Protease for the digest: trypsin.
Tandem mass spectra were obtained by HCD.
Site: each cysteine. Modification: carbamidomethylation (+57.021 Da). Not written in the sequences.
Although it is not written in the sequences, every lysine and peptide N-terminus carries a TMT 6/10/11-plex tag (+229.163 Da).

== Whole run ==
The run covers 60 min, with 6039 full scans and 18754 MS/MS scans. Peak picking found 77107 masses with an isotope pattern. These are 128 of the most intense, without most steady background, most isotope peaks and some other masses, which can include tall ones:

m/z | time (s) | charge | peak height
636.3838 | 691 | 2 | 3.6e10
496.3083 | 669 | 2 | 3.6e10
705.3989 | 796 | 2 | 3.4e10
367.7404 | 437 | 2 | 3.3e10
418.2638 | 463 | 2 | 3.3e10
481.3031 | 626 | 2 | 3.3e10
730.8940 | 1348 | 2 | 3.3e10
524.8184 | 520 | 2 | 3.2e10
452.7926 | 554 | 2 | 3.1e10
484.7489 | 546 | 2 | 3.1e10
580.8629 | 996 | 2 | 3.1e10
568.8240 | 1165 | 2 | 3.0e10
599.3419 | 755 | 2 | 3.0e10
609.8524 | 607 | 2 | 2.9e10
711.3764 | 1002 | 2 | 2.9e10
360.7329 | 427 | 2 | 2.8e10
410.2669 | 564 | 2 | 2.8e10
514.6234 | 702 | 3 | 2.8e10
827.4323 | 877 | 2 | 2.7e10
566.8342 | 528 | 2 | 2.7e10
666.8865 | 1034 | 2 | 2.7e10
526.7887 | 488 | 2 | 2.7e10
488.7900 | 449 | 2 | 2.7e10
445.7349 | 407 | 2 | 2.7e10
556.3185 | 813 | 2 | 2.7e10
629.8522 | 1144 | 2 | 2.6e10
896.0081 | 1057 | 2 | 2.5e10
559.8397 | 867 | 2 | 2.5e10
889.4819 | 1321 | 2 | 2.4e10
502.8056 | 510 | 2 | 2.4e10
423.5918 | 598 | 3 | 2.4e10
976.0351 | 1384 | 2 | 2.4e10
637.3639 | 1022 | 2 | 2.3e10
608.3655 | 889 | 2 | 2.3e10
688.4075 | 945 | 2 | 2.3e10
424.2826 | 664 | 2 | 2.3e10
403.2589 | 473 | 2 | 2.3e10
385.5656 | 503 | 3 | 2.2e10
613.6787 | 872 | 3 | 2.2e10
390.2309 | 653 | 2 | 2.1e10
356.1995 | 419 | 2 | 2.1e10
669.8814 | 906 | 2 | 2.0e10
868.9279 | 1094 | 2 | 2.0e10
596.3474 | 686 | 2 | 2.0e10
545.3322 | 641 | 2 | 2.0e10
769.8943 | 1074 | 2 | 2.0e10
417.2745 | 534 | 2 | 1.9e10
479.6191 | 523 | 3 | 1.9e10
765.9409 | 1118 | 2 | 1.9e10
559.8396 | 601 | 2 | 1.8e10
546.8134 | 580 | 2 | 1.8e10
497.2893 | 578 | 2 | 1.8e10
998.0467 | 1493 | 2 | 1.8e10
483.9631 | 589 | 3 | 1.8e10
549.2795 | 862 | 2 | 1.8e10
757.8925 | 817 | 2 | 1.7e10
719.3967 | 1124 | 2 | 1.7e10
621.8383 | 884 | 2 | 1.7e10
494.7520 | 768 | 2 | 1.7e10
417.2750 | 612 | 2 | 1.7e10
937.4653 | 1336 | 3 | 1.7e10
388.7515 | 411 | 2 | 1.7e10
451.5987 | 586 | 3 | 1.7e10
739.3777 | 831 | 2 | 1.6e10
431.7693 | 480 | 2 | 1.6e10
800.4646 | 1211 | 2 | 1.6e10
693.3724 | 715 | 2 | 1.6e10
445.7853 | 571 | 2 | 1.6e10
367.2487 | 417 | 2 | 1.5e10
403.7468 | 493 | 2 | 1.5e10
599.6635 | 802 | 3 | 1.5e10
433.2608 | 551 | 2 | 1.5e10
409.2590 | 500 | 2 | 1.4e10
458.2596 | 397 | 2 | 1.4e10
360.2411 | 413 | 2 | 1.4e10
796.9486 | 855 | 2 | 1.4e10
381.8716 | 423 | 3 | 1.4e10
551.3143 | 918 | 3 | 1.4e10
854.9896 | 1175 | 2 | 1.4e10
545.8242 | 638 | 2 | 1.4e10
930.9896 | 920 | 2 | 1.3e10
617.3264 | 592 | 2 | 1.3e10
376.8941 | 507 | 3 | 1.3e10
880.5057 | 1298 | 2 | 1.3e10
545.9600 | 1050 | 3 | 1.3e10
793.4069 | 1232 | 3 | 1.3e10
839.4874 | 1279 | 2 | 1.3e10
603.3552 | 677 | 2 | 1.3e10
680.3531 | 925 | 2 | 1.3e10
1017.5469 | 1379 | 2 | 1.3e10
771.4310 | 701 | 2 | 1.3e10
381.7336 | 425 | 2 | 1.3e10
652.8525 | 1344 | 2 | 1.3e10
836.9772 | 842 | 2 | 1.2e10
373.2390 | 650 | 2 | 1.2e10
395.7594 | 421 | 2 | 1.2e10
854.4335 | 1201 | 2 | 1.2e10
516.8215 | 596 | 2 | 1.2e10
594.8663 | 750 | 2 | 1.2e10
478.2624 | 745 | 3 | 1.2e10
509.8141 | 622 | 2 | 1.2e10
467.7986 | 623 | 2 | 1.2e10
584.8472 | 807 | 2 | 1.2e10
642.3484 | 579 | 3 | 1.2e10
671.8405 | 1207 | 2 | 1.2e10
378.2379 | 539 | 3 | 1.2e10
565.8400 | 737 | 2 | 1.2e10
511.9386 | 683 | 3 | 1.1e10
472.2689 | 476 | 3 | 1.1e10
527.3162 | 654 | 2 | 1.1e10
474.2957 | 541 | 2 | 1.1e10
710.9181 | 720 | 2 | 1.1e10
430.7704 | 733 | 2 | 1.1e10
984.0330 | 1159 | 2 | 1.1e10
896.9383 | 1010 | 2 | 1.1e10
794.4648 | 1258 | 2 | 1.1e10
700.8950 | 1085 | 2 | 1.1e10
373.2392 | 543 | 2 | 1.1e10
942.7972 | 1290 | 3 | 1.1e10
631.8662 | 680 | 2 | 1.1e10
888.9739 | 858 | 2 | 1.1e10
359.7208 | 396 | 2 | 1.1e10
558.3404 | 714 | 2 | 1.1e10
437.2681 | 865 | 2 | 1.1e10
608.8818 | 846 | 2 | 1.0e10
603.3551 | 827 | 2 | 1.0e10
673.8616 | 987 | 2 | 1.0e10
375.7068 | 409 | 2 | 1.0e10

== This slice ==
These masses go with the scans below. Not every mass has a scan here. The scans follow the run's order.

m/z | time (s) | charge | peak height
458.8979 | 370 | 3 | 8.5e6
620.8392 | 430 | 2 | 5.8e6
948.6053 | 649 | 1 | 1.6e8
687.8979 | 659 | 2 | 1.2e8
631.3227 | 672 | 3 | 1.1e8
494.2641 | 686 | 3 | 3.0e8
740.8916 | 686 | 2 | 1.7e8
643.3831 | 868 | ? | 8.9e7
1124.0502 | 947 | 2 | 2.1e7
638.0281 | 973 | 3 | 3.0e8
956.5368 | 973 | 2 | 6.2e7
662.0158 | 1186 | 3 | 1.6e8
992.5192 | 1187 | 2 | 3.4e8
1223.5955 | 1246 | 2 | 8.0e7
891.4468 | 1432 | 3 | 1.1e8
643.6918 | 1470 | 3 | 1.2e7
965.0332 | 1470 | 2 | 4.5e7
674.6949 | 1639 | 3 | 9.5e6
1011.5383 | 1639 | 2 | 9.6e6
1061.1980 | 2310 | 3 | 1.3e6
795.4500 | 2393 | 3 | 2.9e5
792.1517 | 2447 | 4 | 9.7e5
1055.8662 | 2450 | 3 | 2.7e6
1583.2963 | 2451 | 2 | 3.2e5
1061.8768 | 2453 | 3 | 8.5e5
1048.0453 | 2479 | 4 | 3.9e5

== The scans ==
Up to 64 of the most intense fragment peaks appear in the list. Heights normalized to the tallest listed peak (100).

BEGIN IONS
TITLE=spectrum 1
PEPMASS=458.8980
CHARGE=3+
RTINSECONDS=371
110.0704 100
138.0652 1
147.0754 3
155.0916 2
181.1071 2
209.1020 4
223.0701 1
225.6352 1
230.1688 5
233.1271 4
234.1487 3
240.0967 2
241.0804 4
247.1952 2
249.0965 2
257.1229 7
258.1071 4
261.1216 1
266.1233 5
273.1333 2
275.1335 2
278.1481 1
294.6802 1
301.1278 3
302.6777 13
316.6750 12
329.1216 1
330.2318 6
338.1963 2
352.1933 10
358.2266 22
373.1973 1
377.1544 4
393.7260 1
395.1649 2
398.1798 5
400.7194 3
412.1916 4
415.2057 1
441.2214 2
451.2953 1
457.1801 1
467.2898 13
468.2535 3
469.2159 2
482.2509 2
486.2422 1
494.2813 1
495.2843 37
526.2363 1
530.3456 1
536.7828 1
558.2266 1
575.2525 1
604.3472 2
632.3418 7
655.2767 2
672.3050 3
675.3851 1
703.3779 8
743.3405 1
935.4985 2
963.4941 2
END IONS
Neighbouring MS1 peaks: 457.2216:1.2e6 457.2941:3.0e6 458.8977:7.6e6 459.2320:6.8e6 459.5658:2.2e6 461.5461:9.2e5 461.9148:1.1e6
Potential peptides:
- QHHAPYHQQ, 0.99
Ions assigned: y1 +Q 147.0754; y2 +Q 275.1335; y3 +H 412.1916; y4 +Y 575.2525; y5 +P 672.3050; y6 +A 743.3405; b1 +Q 358.2266; b2 +H 495.2843; b3 +H 632.3418; b3++ 316.6750; b4 +A 703.3779; b4++ 352.1933; b5++ +P 400.7194; b6 +Y 963.4941; b6++ 482.2509; y2-H2O 257.1229; y2-NH3 258.1071; y3-NH3 395.1649; y4-NH3 558.2266; y5-NH3 655.2767; a1 330.2318; a2 467.2898; a3 604.3472; a4 675.3851; a6 935.4985; int. HA-CO 181.1071; int. HA 209.1020; int. PY-CO 233.1271; int. PY 261.1216; int. HQ 266.1233; int. YH-CO 273.1333; int. YH 301.1278; int. PYH 398.1798; int. HAPY 469.2159; int. PYHQ 526.2363; immonium H 110.0704; whole tag 230.1688

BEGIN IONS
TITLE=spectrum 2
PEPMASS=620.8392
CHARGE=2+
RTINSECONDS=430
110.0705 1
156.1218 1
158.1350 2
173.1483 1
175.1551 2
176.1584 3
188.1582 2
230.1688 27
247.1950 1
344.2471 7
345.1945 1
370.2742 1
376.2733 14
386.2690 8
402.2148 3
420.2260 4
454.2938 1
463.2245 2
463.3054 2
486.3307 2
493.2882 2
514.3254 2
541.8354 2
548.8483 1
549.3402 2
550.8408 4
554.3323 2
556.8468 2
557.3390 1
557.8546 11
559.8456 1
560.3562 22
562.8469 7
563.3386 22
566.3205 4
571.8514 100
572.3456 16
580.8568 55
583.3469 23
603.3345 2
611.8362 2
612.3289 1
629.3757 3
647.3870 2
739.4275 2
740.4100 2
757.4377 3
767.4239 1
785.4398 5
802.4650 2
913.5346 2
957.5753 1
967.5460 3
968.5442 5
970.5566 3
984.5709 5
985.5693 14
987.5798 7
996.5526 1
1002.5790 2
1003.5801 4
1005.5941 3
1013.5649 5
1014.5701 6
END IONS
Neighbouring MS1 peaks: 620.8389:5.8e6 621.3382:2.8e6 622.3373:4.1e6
Potential peptides: none found

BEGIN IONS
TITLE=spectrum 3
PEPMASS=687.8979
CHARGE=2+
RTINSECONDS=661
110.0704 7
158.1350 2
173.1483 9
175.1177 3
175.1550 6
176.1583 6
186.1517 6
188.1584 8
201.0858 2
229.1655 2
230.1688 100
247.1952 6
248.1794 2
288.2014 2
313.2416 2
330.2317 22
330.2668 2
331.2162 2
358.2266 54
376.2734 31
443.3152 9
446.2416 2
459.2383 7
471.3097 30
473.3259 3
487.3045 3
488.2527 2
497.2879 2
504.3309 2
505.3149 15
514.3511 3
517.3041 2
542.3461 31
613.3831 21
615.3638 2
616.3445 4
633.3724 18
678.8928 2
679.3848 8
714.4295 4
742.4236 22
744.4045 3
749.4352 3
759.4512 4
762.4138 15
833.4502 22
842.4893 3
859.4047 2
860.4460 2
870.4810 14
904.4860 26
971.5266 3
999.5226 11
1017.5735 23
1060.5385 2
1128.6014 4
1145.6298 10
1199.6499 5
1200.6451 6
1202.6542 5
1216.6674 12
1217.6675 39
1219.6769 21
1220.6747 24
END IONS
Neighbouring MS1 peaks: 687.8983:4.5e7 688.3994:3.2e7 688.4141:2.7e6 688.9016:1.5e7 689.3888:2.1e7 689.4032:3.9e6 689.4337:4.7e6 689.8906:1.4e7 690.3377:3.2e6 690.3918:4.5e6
Potential peptides:
- QLAAEQEK, 0.99
Ions assigned: y1 +K 376.2734; y2 +E 505.3149; y3 +Q 633.3724; y4 +E 762.4138; y5 +A 833.4502; y6 +A 904.4860; y7 +L 1017.5735; b1 +Q 358.2266; b2 +L 471.3097; b3 +A 542.3461; b4 +A 613.3831; b5 +E 742.4236; b6 +Q 870.4810; b7 +E 999.5226; y2-H2O 487.3045; y3-H2O 615.3638; y3-NH3 616.3445; y4-H2O 744.4045; a1 330.2317; a2 443.3152; a3 514.3511; a5 714.4295; a6 842.4893; a7 971.5266; prec-H2O++ 678.8928; prec-NH3++ 679.3848; int. AE 201.0858; whole tag 230.1688

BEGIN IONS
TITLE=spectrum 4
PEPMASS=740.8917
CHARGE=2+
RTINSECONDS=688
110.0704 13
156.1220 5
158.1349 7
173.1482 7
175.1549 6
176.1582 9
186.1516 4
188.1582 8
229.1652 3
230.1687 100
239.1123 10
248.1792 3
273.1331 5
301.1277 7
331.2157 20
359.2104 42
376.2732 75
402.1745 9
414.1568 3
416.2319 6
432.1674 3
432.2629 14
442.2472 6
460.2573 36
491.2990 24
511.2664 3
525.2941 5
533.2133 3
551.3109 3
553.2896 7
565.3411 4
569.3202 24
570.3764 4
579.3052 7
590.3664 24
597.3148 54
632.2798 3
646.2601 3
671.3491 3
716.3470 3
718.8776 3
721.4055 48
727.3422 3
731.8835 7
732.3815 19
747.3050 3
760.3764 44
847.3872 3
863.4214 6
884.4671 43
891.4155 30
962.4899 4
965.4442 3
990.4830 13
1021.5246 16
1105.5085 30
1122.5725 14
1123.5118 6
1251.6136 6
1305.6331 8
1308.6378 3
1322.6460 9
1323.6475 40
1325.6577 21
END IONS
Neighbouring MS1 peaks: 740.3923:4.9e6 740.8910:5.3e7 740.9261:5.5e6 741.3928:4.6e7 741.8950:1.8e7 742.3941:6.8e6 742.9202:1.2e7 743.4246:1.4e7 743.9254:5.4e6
Potential peptides:
- ETHYMVDK, 0.99
Ions assigned: y1 +K 376.2732; y2 +D 491.2990; y3 +V 590.3664; y4 +M 721.4055; y5 +Y 884.4671; y6 +H 1021.5246; y6++ 511.2664; y7 +T 1122.5725; b1 +E 359.2104; b2 +T 460.2573; b3 +H 597.3148; b4 +Y 760.3764; b5 +M 891.4155; b6 +V 990.4830; b7 +D 1105.5085; b2-H2O 442.2472; b3-H2O 579.3052; a1 331.2157; a2 432.2629; a3 569.3202; a5 863.4214; a6 962.4899; prec-H2O++ 731.8835; prec-NH3++ 732.3815; int. TH 239.1123; int. HY-CO 273.1331; int. HY 301.1277; int. THY 402.1745; int. HYM 432.1674; int. THYM 533.2133; immonium H 110.0704; whole tag 230.1687

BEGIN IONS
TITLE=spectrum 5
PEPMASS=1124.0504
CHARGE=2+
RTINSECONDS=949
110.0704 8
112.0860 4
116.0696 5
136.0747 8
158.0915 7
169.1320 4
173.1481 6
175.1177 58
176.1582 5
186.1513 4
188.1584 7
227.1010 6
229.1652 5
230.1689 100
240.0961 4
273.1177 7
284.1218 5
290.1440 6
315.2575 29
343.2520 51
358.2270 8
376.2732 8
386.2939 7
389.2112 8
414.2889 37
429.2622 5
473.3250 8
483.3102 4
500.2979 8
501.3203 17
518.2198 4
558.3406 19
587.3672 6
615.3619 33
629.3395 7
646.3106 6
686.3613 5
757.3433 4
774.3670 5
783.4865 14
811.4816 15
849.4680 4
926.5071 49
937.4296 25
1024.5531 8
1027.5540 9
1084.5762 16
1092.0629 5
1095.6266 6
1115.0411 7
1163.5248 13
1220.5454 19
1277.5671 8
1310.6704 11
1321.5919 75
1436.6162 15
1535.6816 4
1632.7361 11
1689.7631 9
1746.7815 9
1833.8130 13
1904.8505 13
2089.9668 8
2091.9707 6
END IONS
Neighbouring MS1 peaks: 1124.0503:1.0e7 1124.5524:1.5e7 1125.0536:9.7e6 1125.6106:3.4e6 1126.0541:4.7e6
Potential peptides:
- LASGGPVDTGPEYQQEVDR, 0.99
Ions assigned: y1 +R 175.1177; y2 +D 290.1440; y3 +V 389.2112; y5 +QE 646.3106; y6 +Q 774.3670; y7 +Y 937.4296; y9 +PE 1163.5248; y10 +G 1220.5454; y11 +T 1321.5919; y12 +D 1436.6162; y13 +V 1535.6816; y14 +P 1632.7361; y15 +G 1689.7631; y16 +G 1746.7815; y17 +S 1833.8130; y18 +A 1904.8505; b1 +L 343.2520; b2 +A 414.2889; b3 +S 501.3203; b4 +G 558.3406; b5 +G 615.3619; b7 +PV 811.4816; b8 +D 926.5071; b9 +T 1027.5540; b10 +G 1084.5762; b12 +PE 1310.6704; y1-NH3 158.0915; y2-NH3 273.1177; y6-NH3 757.3433; b3-H2O 483.3102; a1 315.2575; a2 386.2939; a3 473.3250; a5 587.3672; a7 783.4865; prec-H2O++ 1115.0411; int. PE 227.1010; int. GPE 284.1218; int. PEYQ 518.2198; immonium R-NH3 112.0860; immonium Y 136.0747; whole tag 230.1689

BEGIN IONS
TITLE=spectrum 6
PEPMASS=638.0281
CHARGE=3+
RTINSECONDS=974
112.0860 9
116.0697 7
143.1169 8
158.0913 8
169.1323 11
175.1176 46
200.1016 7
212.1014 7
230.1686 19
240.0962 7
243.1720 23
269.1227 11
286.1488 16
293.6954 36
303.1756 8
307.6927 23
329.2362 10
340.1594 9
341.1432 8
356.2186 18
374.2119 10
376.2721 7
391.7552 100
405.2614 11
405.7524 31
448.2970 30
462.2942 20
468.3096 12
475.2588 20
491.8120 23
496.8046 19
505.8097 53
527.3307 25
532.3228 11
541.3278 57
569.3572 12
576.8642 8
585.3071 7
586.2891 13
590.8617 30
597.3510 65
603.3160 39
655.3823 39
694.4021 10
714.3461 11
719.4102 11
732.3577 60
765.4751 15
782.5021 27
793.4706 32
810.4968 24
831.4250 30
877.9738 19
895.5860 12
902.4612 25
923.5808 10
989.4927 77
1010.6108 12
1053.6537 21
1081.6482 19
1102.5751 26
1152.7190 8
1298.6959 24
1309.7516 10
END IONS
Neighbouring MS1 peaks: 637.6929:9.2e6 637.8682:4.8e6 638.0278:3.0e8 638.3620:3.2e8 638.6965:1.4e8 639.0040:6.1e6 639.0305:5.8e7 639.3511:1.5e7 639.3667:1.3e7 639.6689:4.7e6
Potential peptides:
- VREPVISAVEQTAQR, 0.99
Ions assigned: y1 +R 175.1176; y2 +Q 303.1756; y3 +A 374.2119; y4 +T 475.2588; y5 +Q 603.3160; y6 +E 732.3577; y7 +V 831.4250; y8 +A 902.4612; y9 +S 989.4927; y10 +I 1102.5751; y12 +PV 1298.6959; b1 +V 329.2362; b2++ +R 243.1720; b3++ +E 307.6927; b4++ +P 356.2186; b5 +V 810.4968; b5++ 405.7524; b6 +I 923.5808; b6++ 462.2942; b7 +S 1010.6108; b7++ 505.8097; b8 +A 1081.6482; b8++ 541.3278; b9++ +V 590.8617; b10 +E 1309.7516; b10++ 655.3823; b11++ +Q 719.4102; y1-NH3 158.0913; y2-NH3 286.1488; y5-H2O 585.3071; y5-NH3 586.2891; y6-H2O 714.3461; b2-NH3 468.3096; b3-NH3 597.3510; b4-NH3 694.4021; b5-NH3 793.4706; b7-H2O++ 496.8046; b8-H2O++ 532.3228; a5 782.5021; a6 895.5860; a8 1053.6537; int. AQ 200.1016; immonium R-NH3 112.0860; whole tag 230.1686

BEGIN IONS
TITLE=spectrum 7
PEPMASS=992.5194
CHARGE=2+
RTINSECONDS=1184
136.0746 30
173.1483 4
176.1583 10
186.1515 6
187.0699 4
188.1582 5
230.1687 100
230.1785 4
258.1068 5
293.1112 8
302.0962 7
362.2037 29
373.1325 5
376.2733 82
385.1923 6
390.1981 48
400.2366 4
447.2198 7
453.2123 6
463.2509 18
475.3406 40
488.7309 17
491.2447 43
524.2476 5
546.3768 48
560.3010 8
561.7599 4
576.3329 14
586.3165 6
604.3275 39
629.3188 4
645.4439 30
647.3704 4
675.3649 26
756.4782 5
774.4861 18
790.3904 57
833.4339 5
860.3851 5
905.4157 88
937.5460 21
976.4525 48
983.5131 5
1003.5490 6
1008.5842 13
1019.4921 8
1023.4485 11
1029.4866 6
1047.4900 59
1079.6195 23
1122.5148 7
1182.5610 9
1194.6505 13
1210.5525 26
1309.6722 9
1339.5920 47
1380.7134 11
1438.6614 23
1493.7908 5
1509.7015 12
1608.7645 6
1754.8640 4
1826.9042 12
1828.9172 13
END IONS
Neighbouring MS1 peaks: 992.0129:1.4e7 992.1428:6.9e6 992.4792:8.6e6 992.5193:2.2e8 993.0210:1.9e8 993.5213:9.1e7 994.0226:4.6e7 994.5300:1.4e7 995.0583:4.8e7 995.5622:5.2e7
Potential peptides:
- CTLADDAAYEVAVK, 0.99
Ions assigned: y1 +K 376.2733; y2 +V 475.3406; y3 +A 546.3768; y4 +V 645.4439; y5 +E 774.4861; y6 +Y 937.5460; y7 +A 1008.5842; y8 +A 1079.6195; y9 +D 1194.6505; y10 +D 1309.6722; y11 +A 1380.7134; y12 +L 1493.7908; b1 +C 390.1981; b2 +T 491.2447; b3 +L 604.3275; b4 +A 675.3649; b5 +D 790.3904; b6 +D 905.4157; b7 +A 976.4525; b8 +A 1047.4900; b9 +Y 1210.5525; b10 +E 1339.5920; b11 +V 1438.6614; b12 +A 1509.7015; b13 +V 1608.7645; y5-H2O 756.4782; b3-H2O 586.3165; b8-H2O 1029.4866; a1 362.2037; a2 463.2509; a3 576.3329; a4 647.3704; a8 1019.4921; a9 1182.5610; prec-H2O++ 983.5131; int. AD 187.0699; int. DAA 258.1068; int. YE 293.1112; int. ADD 302.0962; int. ADDA 373.1325; immonium Y 136.0746; whole tag 230.1687

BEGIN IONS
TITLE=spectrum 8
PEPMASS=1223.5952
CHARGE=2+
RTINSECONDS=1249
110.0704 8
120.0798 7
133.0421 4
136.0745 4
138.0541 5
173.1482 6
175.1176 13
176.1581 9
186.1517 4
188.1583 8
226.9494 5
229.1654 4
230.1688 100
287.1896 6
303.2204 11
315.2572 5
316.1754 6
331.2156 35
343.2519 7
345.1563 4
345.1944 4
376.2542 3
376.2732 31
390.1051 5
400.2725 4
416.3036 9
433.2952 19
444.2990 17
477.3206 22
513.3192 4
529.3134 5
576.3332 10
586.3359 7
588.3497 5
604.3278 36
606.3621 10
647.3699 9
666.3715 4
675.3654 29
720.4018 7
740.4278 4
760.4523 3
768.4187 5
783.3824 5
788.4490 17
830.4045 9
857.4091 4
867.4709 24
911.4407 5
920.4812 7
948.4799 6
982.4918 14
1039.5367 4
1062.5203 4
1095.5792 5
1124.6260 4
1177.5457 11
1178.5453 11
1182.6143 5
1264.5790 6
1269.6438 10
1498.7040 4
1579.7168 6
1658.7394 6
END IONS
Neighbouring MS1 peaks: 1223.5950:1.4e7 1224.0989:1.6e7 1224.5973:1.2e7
Potential peptides:
- TICALCNDSSLDFNETK, 0.99
Ions assigned: y1 +K 376.2732; y2 +T 477.3206; y3 +E 606.3621; y4 +N 720.4018; y5 +F 867.4709; y6 +D 982.4918; y7 +L 1095.5792; y8 +S 1182.6143; y9 +S 1269.6438; y11 +ND 1498.7040; y12 +C 1658.7394; b1 +T 331.2156; b2 +I 444.2990; b3 +C 604.3278; b4 +A 675.3654; b5 +L 788.4490; b6 +C 948.4799; b7 +N 1062.5203; b8 +D 1177.5457; b9 +S 1264.5790; b12 +SLD 1579.7168; y3-H2O 588.3497; a1 303.2204; a2 416.3036; a3 576.3332; a4 647.3699; a5 760.4523; a6 920.4812; int. ICA 345.1563; int. CND 390.1051; immonium F 120.0798; immonium C(cam) 133.0421; whole tag 230.1688; b8 isotope 1178.5453

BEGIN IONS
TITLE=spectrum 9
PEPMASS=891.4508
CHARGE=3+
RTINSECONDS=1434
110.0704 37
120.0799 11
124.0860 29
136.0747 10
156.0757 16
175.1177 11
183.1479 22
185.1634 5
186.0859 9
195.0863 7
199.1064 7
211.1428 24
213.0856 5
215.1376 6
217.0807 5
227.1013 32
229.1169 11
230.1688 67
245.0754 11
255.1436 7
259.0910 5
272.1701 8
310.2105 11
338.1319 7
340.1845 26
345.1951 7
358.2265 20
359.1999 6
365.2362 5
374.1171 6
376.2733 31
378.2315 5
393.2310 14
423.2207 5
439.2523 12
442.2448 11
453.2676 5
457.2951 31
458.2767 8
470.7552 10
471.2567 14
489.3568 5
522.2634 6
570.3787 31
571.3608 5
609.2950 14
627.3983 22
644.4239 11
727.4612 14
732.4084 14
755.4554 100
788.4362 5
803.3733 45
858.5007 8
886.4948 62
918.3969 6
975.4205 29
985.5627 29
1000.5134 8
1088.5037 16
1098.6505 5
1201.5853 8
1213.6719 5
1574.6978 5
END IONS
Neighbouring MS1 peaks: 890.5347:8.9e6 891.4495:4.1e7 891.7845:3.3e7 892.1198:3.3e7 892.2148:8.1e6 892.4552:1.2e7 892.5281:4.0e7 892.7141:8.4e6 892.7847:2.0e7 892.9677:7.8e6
Potential peptides:
- QVLGQMVIDEELLGDGHSYSPR, 0.99
Ions assigned: y1 +R 175.1177; y2 +P 272.1701; y3 +S 359.1999; y4 +Y 522.2634; y5 +S 609.2950; y7 +GH 803.3733; y8 +D 918.3969; y9 +G 975.4205; y10 +L 1088.5037; y11 +L 1201.5853; y14 +DEE 1574.6978; b1 +Q 358.2265; b2 +V 457.2951; b3 +L 570.3787; b4 +G 627.3983; b5 +Q 755.4554; b6 +M 886.4948; b7 +V 985.5627; b8 +I 1098.6505; b9 +D 1213.6719; y2-NH3 255.1436; a5 727.4612; a6 858.5007; int. GQ 186.0859; int. GH 195.0863; int. DE-CO 217.0807; int. ID 229.1169; int. DE 245.0754; int. EE 259.0910; int. SYS 338.1319; int. DEE 374.1171; immonium H 110.0704; immonium Y 136.0747; whole tag 230.1688

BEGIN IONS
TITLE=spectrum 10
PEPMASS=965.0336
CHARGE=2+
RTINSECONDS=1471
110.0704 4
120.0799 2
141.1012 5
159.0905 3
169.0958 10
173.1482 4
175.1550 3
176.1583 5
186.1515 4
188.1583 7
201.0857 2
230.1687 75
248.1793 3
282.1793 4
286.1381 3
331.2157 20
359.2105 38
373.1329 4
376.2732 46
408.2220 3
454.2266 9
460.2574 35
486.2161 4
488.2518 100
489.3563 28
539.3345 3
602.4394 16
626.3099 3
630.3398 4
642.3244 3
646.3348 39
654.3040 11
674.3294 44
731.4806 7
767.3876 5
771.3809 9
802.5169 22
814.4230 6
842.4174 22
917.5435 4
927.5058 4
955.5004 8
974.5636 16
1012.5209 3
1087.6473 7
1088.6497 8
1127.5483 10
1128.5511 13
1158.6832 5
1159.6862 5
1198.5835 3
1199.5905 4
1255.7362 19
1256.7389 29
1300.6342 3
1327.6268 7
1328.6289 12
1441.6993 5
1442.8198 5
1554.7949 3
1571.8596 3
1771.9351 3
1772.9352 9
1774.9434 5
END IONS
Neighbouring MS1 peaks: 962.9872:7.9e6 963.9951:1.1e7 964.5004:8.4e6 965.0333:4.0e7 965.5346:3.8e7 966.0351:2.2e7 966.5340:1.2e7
Potential peptides:
- EEWPALGDAEILK, 0.99
Ions assigned: y1 +K 376.2732; y2 +L 489.3563; y3 +I 602.4394; y4 +E 731.4806; y5 +A 802.5169; y6 +D 917.5435; y7 +G 974.5636; y8 +L 1087.6473; y9 +A 1158.6832; y10 +P 1255.7362; b1 +E 359.2105; b2 +E 488.2518; b3 +W 674.3294; b4 +P 771.3809; b5 +A 842.4174; b6 +L 955.5004; b7 +G 1012.5209; b8 +D 1127.5483; b9 +A 1198.5835; b10 +E 1327.6268; a1 331.2157; a2 460.2574; a3 646.3348; a5 814.4230; a6 927.5058; int. PA-CO 141.1012; int. PA 169.0958; int. AE 201.0857; int. PAL 282.1793; int. LGD 286.1381; int. GDAE 373.1329; int. PALGD 454.2266; immonium W 159.0905; whole tag 230.1687; y8 isotope 1088.6497; b8 isotope 1128.5511; y9 isotope 1159.6862; b9 isotope 1199.5905; y10 isotope 1256.7389

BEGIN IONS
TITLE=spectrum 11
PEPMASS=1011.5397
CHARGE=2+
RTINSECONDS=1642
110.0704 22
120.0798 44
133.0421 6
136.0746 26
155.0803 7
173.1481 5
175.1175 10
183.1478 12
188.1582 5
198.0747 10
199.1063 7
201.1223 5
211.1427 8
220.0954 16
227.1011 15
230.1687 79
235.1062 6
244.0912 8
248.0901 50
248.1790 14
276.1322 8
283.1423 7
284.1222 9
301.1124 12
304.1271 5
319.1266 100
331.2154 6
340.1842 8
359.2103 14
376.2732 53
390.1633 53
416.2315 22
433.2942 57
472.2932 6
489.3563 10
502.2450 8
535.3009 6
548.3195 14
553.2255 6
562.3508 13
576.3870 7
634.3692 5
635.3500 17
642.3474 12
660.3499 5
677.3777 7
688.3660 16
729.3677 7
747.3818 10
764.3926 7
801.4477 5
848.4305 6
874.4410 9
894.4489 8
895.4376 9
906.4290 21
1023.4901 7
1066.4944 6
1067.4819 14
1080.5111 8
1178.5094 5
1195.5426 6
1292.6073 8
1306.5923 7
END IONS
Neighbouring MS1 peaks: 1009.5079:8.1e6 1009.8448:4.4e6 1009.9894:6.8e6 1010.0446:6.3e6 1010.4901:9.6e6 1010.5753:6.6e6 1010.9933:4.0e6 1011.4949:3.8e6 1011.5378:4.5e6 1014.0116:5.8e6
Potential peptides:
- EITDLCNELESLK, 0.90
Ions assigned: y1 +K 376.2732; y2 +L 489.3563; y3 +S 576.3870; b1 +E 359.2103; b2 +I 472.2932; b4 +TD 688.3660; b5 +L 801.4477; a1 331.2154; immonium C(cam) 133.0421; whole tag 230.1687

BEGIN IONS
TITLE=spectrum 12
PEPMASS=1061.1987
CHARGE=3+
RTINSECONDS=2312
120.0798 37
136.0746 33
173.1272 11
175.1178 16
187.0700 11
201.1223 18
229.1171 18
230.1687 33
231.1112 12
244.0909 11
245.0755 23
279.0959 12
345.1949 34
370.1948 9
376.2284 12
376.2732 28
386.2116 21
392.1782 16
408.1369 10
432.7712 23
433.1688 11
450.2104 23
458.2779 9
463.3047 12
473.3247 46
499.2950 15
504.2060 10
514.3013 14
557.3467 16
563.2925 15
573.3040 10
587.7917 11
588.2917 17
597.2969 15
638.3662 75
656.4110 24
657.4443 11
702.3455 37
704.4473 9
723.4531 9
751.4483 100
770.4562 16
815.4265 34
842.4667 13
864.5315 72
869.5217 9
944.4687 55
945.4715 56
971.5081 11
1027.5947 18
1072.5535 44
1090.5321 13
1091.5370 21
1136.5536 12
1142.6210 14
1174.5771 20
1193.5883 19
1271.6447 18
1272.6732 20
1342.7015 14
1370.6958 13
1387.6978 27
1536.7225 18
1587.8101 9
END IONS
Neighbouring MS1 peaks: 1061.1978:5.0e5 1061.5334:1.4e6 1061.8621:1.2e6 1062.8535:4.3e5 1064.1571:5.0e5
Potential peptides:
- DPPVILYDEATSSLDSITEETILGAM[Oxidation]R, 0.90
Ions assigned: y1 +R 175.1178; y4 +GAM[Oxidation] 450.2104; y5 +L 563.2925; y10 1136.5536; b1 +D 345.1949; b4 +PPV 638.3662; b5 +I 751.4483; b6 +L 864.5315; b7 +Y 1027.5947; b8 +D 1142.6210; b10 +EA 1342.7015; y4-CH4SO 386.2116; y5-CH4SO 499.2950; y8-CH4SO 842.4667; y9-CH4SO 971.5081; y10-CH4SO 1072.5535; y12-CH4SO 1272.6732; y13-CH4SO 1387.6978; y15-CH4SO 1587.8101; a5 723.4531; int. LYD 392.1782; int. YDE 408.1369; immonium Y 136.0746; whole tag 230.1687

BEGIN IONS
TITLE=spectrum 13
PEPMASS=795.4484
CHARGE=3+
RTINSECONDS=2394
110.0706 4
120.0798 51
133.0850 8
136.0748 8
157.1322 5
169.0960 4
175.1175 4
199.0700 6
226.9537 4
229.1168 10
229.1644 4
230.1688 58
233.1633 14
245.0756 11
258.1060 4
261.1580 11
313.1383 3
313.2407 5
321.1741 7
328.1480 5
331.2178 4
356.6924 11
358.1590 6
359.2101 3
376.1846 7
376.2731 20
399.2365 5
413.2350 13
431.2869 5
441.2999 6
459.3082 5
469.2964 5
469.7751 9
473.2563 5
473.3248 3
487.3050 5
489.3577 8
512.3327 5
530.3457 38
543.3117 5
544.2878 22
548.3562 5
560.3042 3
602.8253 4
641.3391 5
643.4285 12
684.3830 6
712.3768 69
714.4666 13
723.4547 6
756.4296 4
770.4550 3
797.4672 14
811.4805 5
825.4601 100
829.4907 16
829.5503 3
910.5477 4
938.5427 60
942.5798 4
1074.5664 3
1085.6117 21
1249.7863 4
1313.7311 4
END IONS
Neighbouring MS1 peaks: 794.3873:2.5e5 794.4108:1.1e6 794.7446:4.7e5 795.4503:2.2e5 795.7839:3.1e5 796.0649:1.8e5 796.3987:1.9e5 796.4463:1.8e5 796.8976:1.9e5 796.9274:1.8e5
Potential peptides:
- ENAPAIIFIDEIDAIAT[Dehydrated]K, 0.90
Ions assigned: y1 +K 376.2731; y2 +T[Dehydrated] 459.3082; y3 +A 530.3457; y4 +I 643.4285; y5 +A 714.4666; y6 +D 829.4907; y7 +I 942.5798; b1 +E 359.2101; b2 +N 473.2563; b3 +A 544.2878; b4 +P 641.3391; b5 +A 712.3768; b6 +I 825.4601; b7 +I 938.5427; b8 +F 1085.6117; b10 +ID 1313.7311; y2-H2O 441.2999; y3-H2O 512.3327; y6-H2O 811.4805; a1 331.2178; a5 684.3830; a6 797.4672; a7 910.5477; int. AP 169.0960; int. ID 229.1168; int. IF-CO 233.1633; int. DE 245.0756; int. IF 261.1580; int. IDE 358.1590; int. FID 376.1846; int. IDAI 413.2350; immonium F 120.0798; whole tag 230.1688

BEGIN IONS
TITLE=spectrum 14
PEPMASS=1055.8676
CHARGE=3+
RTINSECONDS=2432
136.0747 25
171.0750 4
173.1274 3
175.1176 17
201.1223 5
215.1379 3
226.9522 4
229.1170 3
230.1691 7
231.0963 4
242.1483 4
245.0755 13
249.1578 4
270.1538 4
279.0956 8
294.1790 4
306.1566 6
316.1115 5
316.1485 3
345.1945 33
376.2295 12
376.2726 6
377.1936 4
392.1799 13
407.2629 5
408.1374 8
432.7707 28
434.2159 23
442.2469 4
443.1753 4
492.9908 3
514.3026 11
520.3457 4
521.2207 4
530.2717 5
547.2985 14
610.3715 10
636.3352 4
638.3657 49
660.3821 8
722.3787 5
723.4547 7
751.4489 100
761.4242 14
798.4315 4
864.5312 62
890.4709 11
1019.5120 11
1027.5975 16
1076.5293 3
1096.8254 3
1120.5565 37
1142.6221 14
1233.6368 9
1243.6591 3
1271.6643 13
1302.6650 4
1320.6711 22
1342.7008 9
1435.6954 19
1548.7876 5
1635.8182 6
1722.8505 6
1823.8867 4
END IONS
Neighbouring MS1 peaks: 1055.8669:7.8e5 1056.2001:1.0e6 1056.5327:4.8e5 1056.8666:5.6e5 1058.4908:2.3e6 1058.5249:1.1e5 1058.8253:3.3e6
Against scan 12, this peptide measures about 15.99 Da lighter. Shared peaks include that scan's b1, b4, b5, b6, b7, b8, b10 and y1. Shifted by that mass: scan 12's y4 to 434.2159, y5 to 547.2985, y10 to 1120.5565.
Potential peptides:
- DPPVILYDEATSSLDSITEETILGAMR, 0.99
Ions assigned: y1 +R 175.1176; y2 +M 306.1566; y3 +A 377.1936; y4 +G 434.2159; y5 +L 547.2985; y6 +I 660.3821; y7 +T 761.4242; y8 +E 890.4709; y9 +E 1019.5120; y10 +T 1120.5565; y11 +I 1233.6368; y12 +S 1320.6711; y13 +D 1435.6954; y14 +L 1548.7876; y15 +S 1635.8182; y16 +S 1722.8505; y17 +T 1823.8867; b1 +D 345.1945; b2 +P 442.2469; b4 +PV 638.3657; b5 +I 751.4489; b6 +L 864.5312; b7 +Y 1027.5975; b8 +D 1142.6221; b9 +E 1271.6643; b10 +A 1342.7008; y5-NH3 530.2717; y12-H2O 1302.6650; a4 610.3715; a5 723.4547; int. SL-CO 173.1274; int. SL 201.1223; int. IT 215.1379; int. LD 229.1170; int. TE 231.0963; int. LGA 242.1483; int. DE 245.0755; int. YD 279.0956; int. PPV 294.1790; int. DEA 316.1115; int. SLD 316.1485; int. LYD 392.1799; int. PPVI 407.2629; int. YDE 408.1374; int. PPVIL 520.3457; int. LYDE 521.2207; immonium Y 136.0747; whole tag 230.1691

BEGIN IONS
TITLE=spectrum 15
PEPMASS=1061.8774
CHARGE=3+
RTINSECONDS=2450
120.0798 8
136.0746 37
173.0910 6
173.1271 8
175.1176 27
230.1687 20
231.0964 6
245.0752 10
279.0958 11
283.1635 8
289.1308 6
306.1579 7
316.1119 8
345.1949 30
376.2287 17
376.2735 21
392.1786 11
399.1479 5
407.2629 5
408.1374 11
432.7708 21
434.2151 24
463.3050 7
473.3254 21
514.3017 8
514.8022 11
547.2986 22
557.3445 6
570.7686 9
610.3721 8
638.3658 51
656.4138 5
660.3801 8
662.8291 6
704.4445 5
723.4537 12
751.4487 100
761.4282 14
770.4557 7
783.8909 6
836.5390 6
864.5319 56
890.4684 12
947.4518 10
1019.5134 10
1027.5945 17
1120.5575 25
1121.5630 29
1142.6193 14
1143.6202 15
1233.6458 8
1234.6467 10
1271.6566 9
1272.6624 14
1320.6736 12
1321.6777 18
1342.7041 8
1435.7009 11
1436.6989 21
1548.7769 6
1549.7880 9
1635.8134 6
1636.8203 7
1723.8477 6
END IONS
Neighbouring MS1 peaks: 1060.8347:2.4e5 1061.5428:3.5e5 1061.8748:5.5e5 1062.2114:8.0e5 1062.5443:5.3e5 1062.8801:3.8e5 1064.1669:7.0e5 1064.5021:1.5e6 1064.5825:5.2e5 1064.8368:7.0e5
Potential peptides:
- DP[Oxidation]PVILYDEATSSLDSITEETILGAMR via the M+2 peak, 0.45
- DPP[Oxidation]VILYDEATSSLDSITEETILGAMR via the M+2 peak, 0.45
Ions assigned, assuming the first: y1 +R 175.1176; y2 +M 306.1579; y4 +GA 434.2151; y5 +L 547.2986; y6 +I 660.3801; y7 +T 761.4282; y8 +E 890.4684; y9 +E 1019.5134; y10 +T 1120.5575; y11 +I 1233.6458; y12 +S 1320.6736; y13 +D 1435.7009; y14 +L 1548.7769; y15 +S 1635.8134; b1 +D 345.1949; y2-NH3 289.1308; int. DEA 316.1119; int. LYD 392.1786; int. YDE 408.1374; immonium Y 136.0746; whole tag 230.1687; y10 isotope 1121.5630; y11 isotope 1234.6467; y12 isotope 1321.6777; y13 isotope 1436.6989; y14 isotope 1549.7880; y15 isotope 1636.8203

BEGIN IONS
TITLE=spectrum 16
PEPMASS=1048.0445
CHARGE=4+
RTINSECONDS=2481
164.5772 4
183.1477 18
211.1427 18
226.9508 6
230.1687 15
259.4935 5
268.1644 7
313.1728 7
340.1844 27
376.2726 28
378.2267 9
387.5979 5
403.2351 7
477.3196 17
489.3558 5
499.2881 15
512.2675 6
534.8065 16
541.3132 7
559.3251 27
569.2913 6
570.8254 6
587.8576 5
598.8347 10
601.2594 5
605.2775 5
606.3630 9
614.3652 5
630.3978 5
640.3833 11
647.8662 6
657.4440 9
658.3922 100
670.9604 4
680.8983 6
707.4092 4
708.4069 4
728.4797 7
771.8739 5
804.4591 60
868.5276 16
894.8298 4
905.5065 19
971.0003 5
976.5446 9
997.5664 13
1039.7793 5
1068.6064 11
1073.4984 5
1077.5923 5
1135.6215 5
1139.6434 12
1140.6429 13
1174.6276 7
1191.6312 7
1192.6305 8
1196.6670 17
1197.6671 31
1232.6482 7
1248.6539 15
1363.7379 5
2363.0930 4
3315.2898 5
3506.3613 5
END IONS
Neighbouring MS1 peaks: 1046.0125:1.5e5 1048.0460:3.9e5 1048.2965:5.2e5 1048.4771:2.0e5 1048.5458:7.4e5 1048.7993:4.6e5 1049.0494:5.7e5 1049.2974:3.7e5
Potential peptides:
- EVTVPLEAAGPLVSDMTAILETEMTLGGGTATPTETK, 0.90
Ions assigned: y1 +K 376.2726; y2 +T 477.3196; y3 +E 606.3630; y4 +T 707.4092; y5 +P 804.4591; y6 +T 905.5065; y7 +A 976.5446; y8 +T 1077.5923; y10 +GG 1191.6312; y11 +G 1248.6539; b3 +EVT 559.3251; b4 +V 658.3922; b6 +PL 868.5276; b7 +E 997.5664; b8 +A 1068.6064; b9 +A 1139.6434; b10 +G 1196.6670; b3-H2O 541.3132; b4-H2O 640.3833; a4 630.3978; int. PL-CO 183.1477; int. PL 211.1427; int. GPL 268.1644; int. PLE 340.1844; int. PLVSD 512.2675; whole tag 230.1687; b9 isotope 1140.6429; y10 isotope 1192.6305

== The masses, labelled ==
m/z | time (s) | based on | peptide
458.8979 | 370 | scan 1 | QHHAPYHQQ
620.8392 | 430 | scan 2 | unknown
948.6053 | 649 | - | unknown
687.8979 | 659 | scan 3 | QLAAEQEK
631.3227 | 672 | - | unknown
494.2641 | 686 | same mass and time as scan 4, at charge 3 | ETHYMVDK
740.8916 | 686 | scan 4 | ETHYMVDK
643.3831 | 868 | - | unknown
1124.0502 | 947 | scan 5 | LASGGPVDTGPEYQQEVDR
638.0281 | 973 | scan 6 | VREPVISAVEQTAQR
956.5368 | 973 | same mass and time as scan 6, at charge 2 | VREPVISAVEQTAQR
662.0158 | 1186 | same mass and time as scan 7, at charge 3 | CTLADDAAYEVAVK
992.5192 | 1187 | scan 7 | CTLADDAAYEVAVK
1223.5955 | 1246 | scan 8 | TICALCNDSSLDFNETK
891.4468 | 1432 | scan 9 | QVLGQMVIDEELLGDGHSYSPR
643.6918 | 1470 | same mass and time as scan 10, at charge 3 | EEWPALGDAEILK
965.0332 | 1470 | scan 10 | EEWPALGDAEILK
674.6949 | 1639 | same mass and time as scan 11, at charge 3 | EITDLCNELESLK
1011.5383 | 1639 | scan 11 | EITDLCNELESLK
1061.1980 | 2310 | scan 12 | DPPVILYDEATSSLDSITEETILGAM[Oxidation]R
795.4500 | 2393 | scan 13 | ENAPAIIFIDEIDAIAT[Dehydrated]K
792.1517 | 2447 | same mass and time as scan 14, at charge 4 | DPPVILYDEATSSLDSITEETILGAMR
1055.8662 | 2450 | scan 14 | DPPVILYDEATSSLDSITEETILGAMR
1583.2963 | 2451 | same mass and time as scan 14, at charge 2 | DPPVILYDEATSSLDSITEETILGAMR
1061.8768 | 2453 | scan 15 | DP[Oxidation]PVILYDEATSSLDSITEETILGAMR via the M+2 peak (site uncertain)
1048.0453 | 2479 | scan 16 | EVTVPLEAAGPLVSDMTAILETEMTLGGGTATPTETK